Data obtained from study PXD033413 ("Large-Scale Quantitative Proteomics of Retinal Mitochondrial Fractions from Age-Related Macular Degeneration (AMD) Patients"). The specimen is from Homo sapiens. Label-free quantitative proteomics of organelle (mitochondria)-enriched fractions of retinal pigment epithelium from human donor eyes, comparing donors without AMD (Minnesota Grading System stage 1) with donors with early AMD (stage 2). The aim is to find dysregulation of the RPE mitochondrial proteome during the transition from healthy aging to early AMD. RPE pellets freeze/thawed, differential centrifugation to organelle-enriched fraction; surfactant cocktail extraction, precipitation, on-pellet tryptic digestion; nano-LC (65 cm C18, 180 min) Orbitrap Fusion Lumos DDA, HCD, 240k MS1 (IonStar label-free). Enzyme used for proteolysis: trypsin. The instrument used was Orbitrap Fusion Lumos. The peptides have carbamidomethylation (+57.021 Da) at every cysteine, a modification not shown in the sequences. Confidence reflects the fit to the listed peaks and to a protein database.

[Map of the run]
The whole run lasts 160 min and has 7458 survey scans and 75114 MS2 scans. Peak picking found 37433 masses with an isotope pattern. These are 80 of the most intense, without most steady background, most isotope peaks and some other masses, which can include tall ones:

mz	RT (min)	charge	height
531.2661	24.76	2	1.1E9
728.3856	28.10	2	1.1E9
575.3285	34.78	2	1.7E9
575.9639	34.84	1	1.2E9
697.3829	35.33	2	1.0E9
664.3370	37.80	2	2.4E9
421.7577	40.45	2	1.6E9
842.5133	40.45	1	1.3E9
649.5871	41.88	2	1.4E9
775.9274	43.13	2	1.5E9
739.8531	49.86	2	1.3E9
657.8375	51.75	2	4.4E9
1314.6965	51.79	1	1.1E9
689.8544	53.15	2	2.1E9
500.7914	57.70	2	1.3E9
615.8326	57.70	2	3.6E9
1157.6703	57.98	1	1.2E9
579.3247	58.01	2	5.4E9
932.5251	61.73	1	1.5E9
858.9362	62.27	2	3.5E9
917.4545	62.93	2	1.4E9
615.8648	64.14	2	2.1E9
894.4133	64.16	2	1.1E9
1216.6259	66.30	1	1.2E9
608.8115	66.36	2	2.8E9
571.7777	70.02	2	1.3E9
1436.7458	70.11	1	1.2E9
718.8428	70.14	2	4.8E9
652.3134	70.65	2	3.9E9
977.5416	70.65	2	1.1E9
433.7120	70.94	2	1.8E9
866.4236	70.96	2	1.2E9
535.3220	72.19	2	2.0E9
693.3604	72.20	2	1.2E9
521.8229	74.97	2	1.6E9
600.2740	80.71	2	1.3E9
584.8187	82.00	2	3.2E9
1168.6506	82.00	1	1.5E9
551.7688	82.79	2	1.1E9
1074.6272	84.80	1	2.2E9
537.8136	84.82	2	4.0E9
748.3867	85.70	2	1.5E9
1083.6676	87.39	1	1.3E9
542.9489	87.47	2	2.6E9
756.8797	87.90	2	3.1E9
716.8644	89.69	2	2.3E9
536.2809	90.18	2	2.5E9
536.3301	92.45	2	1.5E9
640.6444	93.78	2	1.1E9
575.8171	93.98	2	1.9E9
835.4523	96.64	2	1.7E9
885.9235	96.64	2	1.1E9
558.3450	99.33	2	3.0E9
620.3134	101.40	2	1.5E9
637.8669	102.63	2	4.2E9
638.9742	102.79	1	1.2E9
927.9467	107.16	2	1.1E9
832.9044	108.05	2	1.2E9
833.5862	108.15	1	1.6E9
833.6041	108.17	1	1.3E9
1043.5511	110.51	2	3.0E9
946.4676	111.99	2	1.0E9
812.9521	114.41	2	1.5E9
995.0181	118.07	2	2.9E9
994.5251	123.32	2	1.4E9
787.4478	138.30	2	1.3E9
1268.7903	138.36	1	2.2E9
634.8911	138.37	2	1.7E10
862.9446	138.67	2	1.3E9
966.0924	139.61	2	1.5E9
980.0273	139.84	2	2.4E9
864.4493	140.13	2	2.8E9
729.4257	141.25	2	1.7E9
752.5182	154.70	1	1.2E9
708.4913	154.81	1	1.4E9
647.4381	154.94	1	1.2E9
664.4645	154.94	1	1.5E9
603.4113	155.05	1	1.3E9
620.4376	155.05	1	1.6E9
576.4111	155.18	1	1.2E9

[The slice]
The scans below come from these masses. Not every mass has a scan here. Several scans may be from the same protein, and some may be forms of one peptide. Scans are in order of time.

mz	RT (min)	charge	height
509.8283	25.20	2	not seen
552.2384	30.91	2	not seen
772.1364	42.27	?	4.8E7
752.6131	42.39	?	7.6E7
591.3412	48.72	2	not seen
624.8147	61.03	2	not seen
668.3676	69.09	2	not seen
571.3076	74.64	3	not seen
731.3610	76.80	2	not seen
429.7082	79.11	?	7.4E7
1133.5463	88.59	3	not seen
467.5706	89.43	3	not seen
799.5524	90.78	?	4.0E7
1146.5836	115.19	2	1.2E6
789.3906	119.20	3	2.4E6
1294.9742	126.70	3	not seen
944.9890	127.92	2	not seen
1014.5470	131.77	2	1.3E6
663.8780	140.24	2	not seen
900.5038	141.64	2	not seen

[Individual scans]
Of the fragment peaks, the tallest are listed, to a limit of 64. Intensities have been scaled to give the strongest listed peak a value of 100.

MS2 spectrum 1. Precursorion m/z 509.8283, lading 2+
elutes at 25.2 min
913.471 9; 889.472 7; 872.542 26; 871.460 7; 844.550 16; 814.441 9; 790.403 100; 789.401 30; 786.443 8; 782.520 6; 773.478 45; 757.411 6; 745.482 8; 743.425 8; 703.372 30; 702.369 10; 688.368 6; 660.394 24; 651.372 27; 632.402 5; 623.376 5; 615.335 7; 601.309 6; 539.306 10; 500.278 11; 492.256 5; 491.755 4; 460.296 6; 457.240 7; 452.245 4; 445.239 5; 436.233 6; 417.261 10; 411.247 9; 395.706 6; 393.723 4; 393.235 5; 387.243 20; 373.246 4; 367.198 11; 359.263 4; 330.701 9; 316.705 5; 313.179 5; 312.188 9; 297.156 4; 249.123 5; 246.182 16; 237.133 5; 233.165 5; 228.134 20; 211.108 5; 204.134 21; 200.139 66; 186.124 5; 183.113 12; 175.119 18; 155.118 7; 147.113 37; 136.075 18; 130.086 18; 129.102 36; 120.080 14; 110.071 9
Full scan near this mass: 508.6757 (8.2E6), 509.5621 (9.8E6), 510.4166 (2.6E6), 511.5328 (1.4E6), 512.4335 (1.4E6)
Putative peptide: VHRPAVLVK
Confidence in the match: 99%
Protein: Dihydroorotate dehydrogenase (quinone), mitochondrial (DHODH, Q02127)
Annotated peaks:
147.113,y1 +K
246.182,y2 +V
359.263,y3 +L
782.520,y7
460.296,y8^2 +H
237.133,b2 +VH
393.235,b3 +R
660.394,b6 +PAV
330.701,b6^2
773.478,b7 +L
387.243,b7^2
872.542,b8 +V
129.102,y1-18
130.086,y1-17
632.402,a6
745.482,a7
844.550,a8
110.071,imm H
Probably mixed in: NLSYQVHR, 2+, precursor 508.77. Ions: y1 175.119, b2 228.134, y3 411.247, y4 539.306, y5 702.369, y6 789.401

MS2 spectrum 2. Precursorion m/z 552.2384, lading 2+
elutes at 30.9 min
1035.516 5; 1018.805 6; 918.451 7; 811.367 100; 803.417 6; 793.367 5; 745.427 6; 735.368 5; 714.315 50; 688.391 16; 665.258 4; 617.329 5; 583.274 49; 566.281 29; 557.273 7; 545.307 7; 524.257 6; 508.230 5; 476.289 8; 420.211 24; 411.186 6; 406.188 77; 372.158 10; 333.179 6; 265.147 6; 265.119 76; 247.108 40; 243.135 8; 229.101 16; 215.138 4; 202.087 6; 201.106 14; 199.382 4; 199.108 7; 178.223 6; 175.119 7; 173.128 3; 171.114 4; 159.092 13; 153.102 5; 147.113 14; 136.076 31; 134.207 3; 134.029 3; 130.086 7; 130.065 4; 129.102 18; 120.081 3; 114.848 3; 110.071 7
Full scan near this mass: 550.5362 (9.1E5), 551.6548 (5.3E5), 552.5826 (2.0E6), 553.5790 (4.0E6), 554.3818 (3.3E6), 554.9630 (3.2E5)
Putative peptide: EYPMYSGEK
Confidence in the match: 99%
Protein: All-trans-retinol 13,14-reductase (RETSAT, Q6NUM9)
Annotated peaks:
147.113,y1 +K
333.179,y3 +GE
420.211,y4 +S
583.274,y5 +Y
714.315,y6 +M
811.367,y7 +P
406.188,y7^2
129.102,y1-18
130.086,y1-17
372.158,b3-18
265.119,a2
201.106,int(PM-28)
229.101,int(PM)
665.258,int(PMYSGE)
136.076,imm Y

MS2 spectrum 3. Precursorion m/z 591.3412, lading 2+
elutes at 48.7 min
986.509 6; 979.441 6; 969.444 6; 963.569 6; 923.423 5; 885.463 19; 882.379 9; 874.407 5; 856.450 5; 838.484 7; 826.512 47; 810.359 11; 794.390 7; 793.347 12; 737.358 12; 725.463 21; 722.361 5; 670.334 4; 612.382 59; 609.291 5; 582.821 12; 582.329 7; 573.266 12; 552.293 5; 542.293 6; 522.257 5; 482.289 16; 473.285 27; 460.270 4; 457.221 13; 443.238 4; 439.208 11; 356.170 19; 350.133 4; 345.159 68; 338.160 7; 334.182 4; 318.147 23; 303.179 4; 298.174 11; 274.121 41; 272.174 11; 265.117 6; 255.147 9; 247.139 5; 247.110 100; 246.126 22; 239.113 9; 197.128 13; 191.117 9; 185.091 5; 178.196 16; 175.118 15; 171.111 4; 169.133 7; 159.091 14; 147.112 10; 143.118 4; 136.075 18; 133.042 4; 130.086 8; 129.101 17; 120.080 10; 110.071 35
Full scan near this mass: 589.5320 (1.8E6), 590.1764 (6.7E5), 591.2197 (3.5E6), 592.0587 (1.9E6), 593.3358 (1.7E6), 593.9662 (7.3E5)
Putative peptide: AFHTIPVIQR
Confidence in the match: 99%
Protein: All-trans-retinol 13,14-reductase (RETSAT, Q6NUM9)
Annotated peaks:
175.118,y1 +R
303.179,y2 +Q
612.382,y5 +PVI
725.463,y6 +I
826.512,y7 +T
963.569,y8 +H
482.289,y8^2
356.170,b3 +AFH
457.221,b4 +T
334.182,b6^2 +IP
473.285,y8-18^2
338.160,b3-18
439.208,b4-18
552.293,b5-18
191.117,a2
582.329,prec-18^2
582.821,prec-17^2
110.071,imm H
120.080,imm F

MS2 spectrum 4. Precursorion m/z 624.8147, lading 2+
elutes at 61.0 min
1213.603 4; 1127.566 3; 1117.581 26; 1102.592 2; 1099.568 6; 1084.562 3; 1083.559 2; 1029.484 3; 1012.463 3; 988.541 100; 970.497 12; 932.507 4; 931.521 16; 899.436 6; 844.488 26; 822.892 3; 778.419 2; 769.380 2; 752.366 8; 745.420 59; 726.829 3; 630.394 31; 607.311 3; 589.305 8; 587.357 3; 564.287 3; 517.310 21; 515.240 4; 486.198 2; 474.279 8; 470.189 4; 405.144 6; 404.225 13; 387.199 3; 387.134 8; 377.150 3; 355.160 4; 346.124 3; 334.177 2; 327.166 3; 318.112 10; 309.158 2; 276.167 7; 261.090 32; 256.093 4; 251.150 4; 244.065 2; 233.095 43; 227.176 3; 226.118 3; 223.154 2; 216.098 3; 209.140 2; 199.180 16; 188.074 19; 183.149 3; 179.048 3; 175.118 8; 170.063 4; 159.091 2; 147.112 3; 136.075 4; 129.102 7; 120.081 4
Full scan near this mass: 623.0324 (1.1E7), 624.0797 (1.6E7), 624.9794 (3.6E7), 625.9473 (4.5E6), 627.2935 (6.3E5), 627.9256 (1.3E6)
Putative peptide: MEGSVDLLQTR
Confidence in the match: 99%
Protein: Cyclic nucleotide-gated channel alpha-1 (CNGA1, P29973)
Annotated peaks:
175.118,y1 +R
276.167,y2 +T
404.225,y3 +Q
517.310,y4 +L
630.394,y5 +L
745.420,y6 +D
844.488,y7 +V
931.521,y8 +S
988.541,y9 +G
1117.581,y10 +E
261.090,b2 +ME
318.112,b3 +G
405.144,b4 +S
387.199,y3-17
1099.568,y10-18
387.134,b4-18
486.198,b5-18
233.095,a2
377.150,a4
199.180,int(LL-28)
227.176,int(LL)

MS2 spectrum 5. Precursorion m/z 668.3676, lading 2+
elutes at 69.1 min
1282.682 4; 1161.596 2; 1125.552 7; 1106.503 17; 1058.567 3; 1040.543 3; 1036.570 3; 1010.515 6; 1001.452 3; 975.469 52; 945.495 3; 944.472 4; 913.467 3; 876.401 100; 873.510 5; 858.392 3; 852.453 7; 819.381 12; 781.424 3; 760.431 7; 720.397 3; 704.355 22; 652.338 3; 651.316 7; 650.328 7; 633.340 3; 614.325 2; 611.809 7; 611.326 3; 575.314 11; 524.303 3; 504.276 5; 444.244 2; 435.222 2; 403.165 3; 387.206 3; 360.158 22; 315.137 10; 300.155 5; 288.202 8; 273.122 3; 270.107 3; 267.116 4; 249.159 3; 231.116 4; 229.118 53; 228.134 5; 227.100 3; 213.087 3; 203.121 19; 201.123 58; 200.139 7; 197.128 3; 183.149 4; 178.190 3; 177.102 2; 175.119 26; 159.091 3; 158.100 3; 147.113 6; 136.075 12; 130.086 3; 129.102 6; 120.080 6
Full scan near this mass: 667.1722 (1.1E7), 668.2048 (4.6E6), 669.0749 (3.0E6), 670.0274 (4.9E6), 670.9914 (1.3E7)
Putative peptide: ADLYIHVTYIK
Confidence in the match: 90%
Protein: Golgi-resident adenosine 3',5'-bisphosphate 3'-phosphatase (BPNT2, Q9NX62)
Annotated peaks:
147.113,y1 +K
524.303,y4 +TYI
760.431,y6 +HV
873.510,y7 +I
1036.570,y8 +Y
300.155,b3 +ADL
913.467,b8
129.102,y1-18
130.086,y1-17
136.075,imm Y
Probably mixed in: DLMVGDEASELR, 2+, precursor 667.81. Ions: y1 175.119, b2 229.118, y2 288.202, b3 360.158, y4 504.276, y6 704.355, y7 819.381, y8 876.401, y9 975.469, y10 1106.503

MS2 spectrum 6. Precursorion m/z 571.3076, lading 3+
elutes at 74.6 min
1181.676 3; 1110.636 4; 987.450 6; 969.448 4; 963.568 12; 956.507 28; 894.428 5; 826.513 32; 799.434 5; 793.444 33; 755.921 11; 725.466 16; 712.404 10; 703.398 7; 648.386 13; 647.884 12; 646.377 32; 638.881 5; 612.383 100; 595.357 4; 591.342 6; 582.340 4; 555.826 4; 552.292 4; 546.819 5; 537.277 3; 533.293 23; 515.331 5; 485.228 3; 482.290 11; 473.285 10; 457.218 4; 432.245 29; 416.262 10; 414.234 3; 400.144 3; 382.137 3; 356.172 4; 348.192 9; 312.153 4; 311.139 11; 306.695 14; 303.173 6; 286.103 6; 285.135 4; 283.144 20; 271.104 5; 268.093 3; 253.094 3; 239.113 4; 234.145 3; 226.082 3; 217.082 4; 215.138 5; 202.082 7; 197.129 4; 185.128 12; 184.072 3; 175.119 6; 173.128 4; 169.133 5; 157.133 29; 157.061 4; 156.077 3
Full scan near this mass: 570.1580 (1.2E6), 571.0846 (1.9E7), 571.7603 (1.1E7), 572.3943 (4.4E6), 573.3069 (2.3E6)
Relative to scan 3, this peptide measures about 530.23 Da heavier. Shared peaks include scan 3's y1, y5, y6, y7, y8 and y8^2. Shifted by that mass: scan 3's b4 to 987.450 (b10 here).
Putative peptide: GGSSEIAFHTIPVIQR
Confidence in the match: 99%
Protein: All-trans-retinol 13,14-reductase (RETSAT, Q6NUM9)
Annotated peaks:
175.119,y1 +R
416.262,y3 +IQ
515.331,y4 +V
612.383,y5 +P
306.695,y5^2
725.466,y6 +I
826.513,y7 +T
963.568,y8 +H
482.290,y8^2
1110.636,y9 +F
555.826,y9^2
1181.676,y10 +A
591.342,y10^2
647.884,y11^2 +I
712.404,y12^2 +E
755.921,y13^2 +S
799.434,y14^2 +S
533.293,y14^3
202.082,b3 +GGS
987.450,b10
595.357,y5-17
473.285,y8-18^2
546.819,y9-18^2
582.340,y10-18^2
638.881,y11-18^2
703.398,y12-18^2
184.072,b3-18
271.104,b4-18
400.144,b5-18
969.448,b10-18
485.228,b10-18^2
157.133,int(IA-28)
169.133,int(PV-28)
185.128,int(IA)
197.129,int(PV)
215.138,int(TI)
217.082,int(SE)
239.113,int(HT)
285.135,int(FH)
356.172,int(AFH)
457.218,int(AFHT)
648.386,y11^2 M+1

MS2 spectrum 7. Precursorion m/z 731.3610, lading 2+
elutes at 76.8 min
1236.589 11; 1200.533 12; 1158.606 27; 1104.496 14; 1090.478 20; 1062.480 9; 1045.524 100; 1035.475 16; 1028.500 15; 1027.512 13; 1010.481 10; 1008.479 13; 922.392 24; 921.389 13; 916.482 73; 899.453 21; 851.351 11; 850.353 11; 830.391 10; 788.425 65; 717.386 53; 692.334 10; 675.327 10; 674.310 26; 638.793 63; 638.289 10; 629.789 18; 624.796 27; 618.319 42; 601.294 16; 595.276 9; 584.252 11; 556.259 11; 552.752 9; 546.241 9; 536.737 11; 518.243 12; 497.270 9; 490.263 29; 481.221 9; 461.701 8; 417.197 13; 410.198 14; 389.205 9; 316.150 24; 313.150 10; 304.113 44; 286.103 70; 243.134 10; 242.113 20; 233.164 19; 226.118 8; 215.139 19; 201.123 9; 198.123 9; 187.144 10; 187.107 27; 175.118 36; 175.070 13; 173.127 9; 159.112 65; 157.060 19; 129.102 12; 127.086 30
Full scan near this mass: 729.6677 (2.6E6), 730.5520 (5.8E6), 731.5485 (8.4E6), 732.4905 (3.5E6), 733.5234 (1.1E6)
Putative peptide: SSEIEQAVQSLDR
Confidence in the match: 99%
Protein: Actin-related protein 2/3 complex subunit 5-like protein (ARPC5L, Q9BPX5)
Annotated peaks:
175.118,y1 +R
490.263,y4 +SLD
618.319,y5 +Q
717.386,y6 +V
788.425,y7 +A
916.482,y8 +Q
1045.524,y9 +E
1158.606,y10 +I
175.070,b2 +SS
304.113,b3 +E
417.197,b4 +I
546.241,b5 +E
601.294,y5-17
899.453,y8-17
1027.512,y9-18
1028.500,y9-17
157.060,b2-18
286.103,b3-18
389.205,a4
518.243,a5
173.127,int(SL-28)
201.123,int(SL)
215.139,int(EI-28)
243.134,int(EI)
316.150,int(SLD)

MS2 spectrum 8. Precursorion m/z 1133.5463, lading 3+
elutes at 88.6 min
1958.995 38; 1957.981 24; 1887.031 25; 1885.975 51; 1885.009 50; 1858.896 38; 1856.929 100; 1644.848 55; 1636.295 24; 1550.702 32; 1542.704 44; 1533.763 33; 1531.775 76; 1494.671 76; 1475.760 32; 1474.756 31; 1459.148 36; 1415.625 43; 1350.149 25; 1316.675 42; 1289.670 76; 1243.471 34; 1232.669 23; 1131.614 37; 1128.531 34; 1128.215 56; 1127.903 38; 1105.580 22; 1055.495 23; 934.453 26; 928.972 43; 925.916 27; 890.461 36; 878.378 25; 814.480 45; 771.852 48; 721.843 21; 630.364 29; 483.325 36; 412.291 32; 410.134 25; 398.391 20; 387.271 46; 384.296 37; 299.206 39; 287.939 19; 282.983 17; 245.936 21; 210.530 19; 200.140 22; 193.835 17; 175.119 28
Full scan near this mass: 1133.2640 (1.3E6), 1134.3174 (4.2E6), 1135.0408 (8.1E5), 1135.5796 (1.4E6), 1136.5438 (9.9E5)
Putative peptide: KAVLASMDNENMHTPDIGGQGTTSEAIQDVIR
Confidence in the match: 99%
Protein: Isocitrate dehydrogenase [NAD] subunit gamma, mitochondrial (IDH3G, P51553)
Annotated peaks:
175.119,y1 +R
387.271,y3 +VI
630.364,y5 +QD
814.480,y7 +AI
1131.614,y10 +TSE
1232.669,y11 +T
1289.670,y12 +G
1474.756,y14 +GQ
1531.775,y15 +G
1644.848,y16 +I
1856.929,y18 +PD
928.972,y18^2
1957.981,y19 +T
1550.702,y29^2
200.140,b2 +KA
299.206,b3 +V
412.291,b4 +L
483.325,b5 +A
1542.704,b14
771.852,b14^2
934.453,b17^2 +PDI
1055.495,b20^2 +GGQ
925.916,b17-17^2
384.296,a4
1475.760,y14 M+1
1958.995,y19 M+1

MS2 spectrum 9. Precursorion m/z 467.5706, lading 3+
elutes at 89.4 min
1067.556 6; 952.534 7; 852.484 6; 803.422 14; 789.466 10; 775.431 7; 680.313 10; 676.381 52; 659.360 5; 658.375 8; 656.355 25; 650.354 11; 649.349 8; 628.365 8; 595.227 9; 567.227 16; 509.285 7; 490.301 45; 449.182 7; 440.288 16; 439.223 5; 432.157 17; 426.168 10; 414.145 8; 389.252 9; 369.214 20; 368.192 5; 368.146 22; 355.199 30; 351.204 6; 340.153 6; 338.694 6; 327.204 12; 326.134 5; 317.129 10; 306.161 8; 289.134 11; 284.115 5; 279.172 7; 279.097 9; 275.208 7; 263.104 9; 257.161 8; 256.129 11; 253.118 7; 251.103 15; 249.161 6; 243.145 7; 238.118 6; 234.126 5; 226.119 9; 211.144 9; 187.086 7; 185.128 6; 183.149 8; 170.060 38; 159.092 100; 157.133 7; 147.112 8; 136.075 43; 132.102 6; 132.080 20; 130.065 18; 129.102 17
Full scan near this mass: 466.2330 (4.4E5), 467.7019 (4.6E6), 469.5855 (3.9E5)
Putative peptide: WFDYLWTNKK
Confidence in the match: 99%
Protein: Cyclic nucleotide-gated channel alpha-1 (CNGA1, P29973) (or a close relative)
Annotated peaks:
147.112,y1 +K
275.208,y2 +K
389.252,y3 +N
490.301,y4 +T
676.381,y5 +W
338.694,y5^2
789.466,y6 +L
952.534,y7 +Y
1067.556,y8 +D
449.182,b3 +WFD
129.102,y1-18
658.375,y5-18
659.360,y5-17
306.161,a2
426.168,int(FDY)
136.075,imm Y
159.092,imm W

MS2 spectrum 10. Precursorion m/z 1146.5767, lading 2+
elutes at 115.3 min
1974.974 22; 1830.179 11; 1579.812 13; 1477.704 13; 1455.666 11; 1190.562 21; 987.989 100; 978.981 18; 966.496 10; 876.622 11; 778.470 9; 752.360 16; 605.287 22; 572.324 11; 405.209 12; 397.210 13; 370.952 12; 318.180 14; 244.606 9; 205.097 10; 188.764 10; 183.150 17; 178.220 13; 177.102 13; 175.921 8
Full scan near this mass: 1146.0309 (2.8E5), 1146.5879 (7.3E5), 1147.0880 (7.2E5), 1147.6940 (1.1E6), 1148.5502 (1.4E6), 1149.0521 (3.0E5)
Putative peptide: GFIPLGETSSLSHTLFAESGNK
Confidence in the match: 90%
Protein: Acylglycerol kinase, mitochondrial (AGK, Q53H12)
Annotated peaks:
405.209,y4
605.287,y6 +AE
752.360,y7 +F
966.496,y9 +TL
1190.562,y11 +SH
1477.704,y14 +SSL
205.097,b2 +GF
318.180,b3 +I
1974.974,b19
987.989,b19^2
978.981,b19-18^2
177.102,a2
397.210,int(PLGE)

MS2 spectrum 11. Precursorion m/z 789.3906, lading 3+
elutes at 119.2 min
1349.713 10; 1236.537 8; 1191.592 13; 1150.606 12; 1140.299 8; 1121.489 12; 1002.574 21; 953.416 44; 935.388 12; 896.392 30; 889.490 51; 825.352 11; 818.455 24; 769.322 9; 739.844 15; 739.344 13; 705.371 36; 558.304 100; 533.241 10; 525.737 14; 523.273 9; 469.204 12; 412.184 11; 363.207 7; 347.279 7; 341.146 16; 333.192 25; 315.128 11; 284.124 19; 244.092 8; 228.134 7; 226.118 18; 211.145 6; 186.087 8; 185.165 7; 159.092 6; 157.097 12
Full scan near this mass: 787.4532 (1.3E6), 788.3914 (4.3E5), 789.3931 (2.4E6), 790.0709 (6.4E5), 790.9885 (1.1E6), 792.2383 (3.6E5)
Putative peptide: SPPPACASGAGPADQLALFPQWK
Confidence in the match: 99%
Protein: UDP-GalNAc:beta-1,3-N-acetylgalactosaminyltransferase 2 (B3GALNT2, Q8NCR0)
Annotated peaks:
333.192,y2 +WK
558.304,y4 +PQ
705.371,y5 +F
818.455,y6 +L
889.490,y7 +A
1002.574,y8 +L
825.352,b9
896.392,b10 +A
953.416,b11 +G
1236.537,b14 +PAD
157.097,a2
186.087,int(GAG)
226.118,int(PQ)
244.092,int(DQ)
284.124,int(PAD)
315.128,int(ADQ)
341.146,int(GPAD)
412.184,int(PADQ)
159.092,imm W

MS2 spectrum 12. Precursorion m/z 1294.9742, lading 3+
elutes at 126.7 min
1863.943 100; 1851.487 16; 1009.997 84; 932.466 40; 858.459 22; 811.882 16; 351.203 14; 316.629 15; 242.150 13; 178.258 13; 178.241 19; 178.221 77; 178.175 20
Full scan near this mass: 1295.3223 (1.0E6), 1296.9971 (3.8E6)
Putative peptide: unassigned

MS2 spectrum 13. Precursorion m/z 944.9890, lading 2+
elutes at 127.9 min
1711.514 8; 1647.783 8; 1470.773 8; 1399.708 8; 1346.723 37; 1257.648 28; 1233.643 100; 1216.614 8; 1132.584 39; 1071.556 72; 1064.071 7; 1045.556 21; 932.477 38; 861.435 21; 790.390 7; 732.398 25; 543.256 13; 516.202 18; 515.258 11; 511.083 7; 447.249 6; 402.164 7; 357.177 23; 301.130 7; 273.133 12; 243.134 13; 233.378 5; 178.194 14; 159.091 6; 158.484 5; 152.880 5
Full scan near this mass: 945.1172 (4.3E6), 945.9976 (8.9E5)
Putative peptide: LENWITSLAESQLQTR
Confidence in the match: 99%
Protein: Signal transducer and activator of transcription 3 (STAT3, P40763)
Annotated peaks:
732.398,y6
861.435,y7 +E
932.477,y8 +A
1045.556,y9 +L
1132.584,y10 +S
1233.643,y11 +T
1346.723,y12 +I
243.134,b2 +LE
357.177,b3 +N
543.256,b4 +W
1216.614,y11-17
515.258,a4
273.133,int(NW-28)
301.130,int(NW)
159.091,imm W

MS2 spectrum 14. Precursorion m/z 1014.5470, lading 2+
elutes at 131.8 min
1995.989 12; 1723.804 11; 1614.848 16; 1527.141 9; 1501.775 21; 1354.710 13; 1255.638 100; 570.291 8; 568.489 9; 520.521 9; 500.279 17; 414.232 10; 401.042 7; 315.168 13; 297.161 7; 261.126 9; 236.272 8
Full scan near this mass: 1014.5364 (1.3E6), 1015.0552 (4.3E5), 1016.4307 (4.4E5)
Putative peptide: NTVVLFVPQQEAWVVE[Methyl]R
Confidence in the match: 15%
Not ruled out: NTVVLFVPQQE[Methyl]AWVVER, 15%; NTVVLFVPQQEAWVVER[Methyl], 5%
These differ only in where the modification sits.
Protein: Stomatin-like protein 2, mitochondrial (STOML2, Q9UJZ1), if the peptide is right
Annotated peaks for the first candidate:
1255.638,y10
1354.710,y11 +V
1501.775,y12 +F
1614.848,y13 +L
315.168,b3 +NTV
414.232,b4 +V
297.161,b3-18

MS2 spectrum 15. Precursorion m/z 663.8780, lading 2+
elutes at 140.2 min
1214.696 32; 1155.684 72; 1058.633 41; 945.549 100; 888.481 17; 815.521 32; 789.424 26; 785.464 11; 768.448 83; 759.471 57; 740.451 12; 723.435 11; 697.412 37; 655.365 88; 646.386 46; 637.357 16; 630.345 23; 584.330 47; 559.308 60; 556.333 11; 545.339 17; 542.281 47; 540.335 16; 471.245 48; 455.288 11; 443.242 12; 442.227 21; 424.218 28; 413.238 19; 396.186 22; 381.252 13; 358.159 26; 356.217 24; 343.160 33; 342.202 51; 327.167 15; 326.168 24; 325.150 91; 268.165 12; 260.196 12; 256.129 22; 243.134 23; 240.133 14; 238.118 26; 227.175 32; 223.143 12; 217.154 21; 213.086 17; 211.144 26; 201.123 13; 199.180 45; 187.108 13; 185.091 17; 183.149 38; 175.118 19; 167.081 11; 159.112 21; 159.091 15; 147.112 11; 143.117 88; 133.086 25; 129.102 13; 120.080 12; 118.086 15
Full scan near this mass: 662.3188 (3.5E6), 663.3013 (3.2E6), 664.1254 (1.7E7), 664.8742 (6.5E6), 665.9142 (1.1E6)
Putative peptide: LLADELISPKDI
Confidence in the match: 60%
Protein: Phosphorylase b kinase regulatory subunit beta (PHKB, Q93100), if the peptide is right
Annotated peaks:
559.308,y5
227.175,b2 +LL
413.238,b4 +AD
542.281,b5 +E
655.365,b6 +L
768.448,b7 +I
637.357,b6-18
199.180,a2
740.451,a7
356.217,int(ELI)
358.159,int(DEL)
471.245,int(DELI)

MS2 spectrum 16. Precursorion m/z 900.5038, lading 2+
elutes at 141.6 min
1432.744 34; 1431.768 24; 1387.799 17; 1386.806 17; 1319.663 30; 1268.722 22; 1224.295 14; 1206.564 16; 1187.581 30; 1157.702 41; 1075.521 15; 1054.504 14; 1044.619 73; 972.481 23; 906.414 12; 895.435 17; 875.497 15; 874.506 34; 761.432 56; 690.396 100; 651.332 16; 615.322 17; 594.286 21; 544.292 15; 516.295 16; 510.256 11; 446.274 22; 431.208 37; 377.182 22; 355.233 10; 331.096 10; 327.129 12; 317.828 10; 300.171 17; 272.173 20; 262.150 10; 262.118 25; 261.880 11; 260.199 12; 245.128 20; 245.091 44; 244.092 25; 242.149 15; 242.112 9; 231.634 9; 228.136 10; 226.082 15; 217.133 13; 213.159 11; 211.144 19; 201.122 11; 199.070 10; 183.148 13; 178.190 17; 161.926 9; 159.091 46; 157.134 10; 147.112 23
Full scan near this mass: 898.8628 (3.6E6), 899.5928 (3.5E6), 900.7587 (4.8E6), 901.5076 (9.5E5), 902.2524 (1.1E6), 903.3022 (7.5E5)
Putative peptide: GLNETQLGIIAPFWLK
Confidence in the match: 99%
Protein: Enoyl-CoA delta isomerase 1, mitochondrial (ECI1, P42126)
Annotated peaks:
147.112,y1 +K
260.199,y2 +L
446.274,y3 +W
690.396,y5 +PF
761.432,y6 +A
874.506,y7 +I
1044.619,y9 +GI
1157.702,y10 +L
1386.806,y12 +TQ
1268.722,y11-17
355.233,int(GIIA)
431.208,int(PFW)
544.292,int(PFWL)
159.091,imm W
1387.799,y12 M+1

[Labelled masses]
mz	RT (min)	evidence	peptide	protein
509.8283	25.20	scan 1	VHRPAVLVK	DHODH
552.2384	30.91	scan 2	EYPMYSGEK	RETSAT
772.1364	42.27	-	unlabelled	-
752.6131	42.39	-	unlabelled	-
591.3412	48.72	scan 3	AFHTIPVIQR	RETSAT
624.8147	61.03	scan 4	MEGSVDLLQTR	CNGA1
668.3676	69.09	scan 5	ADLYIHVTYIK	BPNT2
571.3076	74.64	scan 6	GGSSEIAFHTIPVIQR	RETSAT
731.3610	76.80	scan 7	SSEIEQAVQSLDR	ARPC5L
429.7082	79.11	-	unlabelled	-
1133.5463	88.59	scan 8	KAVLASMDNENMHTPDIGGQGTTSEAIQDVIR	IDH3G
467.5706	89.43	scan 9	WFDYLWTNKK	CNGA1 (or a close relative)
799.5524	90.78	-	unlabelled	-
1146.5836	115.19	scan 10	GFIPLGETSSLSHTLFAESGNK	AGK
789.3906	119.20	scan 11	SPPPACASGAGPADQLALFPQWK	B3GALNT2
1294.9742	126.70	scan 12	unlabelled	-
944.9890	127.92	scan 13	LENWITSLAESQLQTR	STAT3
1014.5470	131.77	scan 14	NTVVLFVPQQEAWVVE[Methyl]R (only a guess)	STOML2, if the peptide is right
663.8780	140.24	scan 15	LLADELISPKDI (uncertain)	PHKB, if the peptide is right
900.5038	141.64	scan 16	GLNETQLGIIAPFWLK	ECI1

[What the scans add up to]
- Scans 2, 3 and 6: 3 peptides of All-trans-retinol 13,14-reductase (RETSAT, Q6NUM9). These scans cover residues 166-174 and 294-309 of its 610 residues.
- Scans 4 and 9: 2 peptides of Cyclic nucleotide-gated channel alpha-1 (CNGA1, P29973). These scans cover residues 433-442 and 626-636 of its 686 residues. 1 of the peptides could also come from a close relative.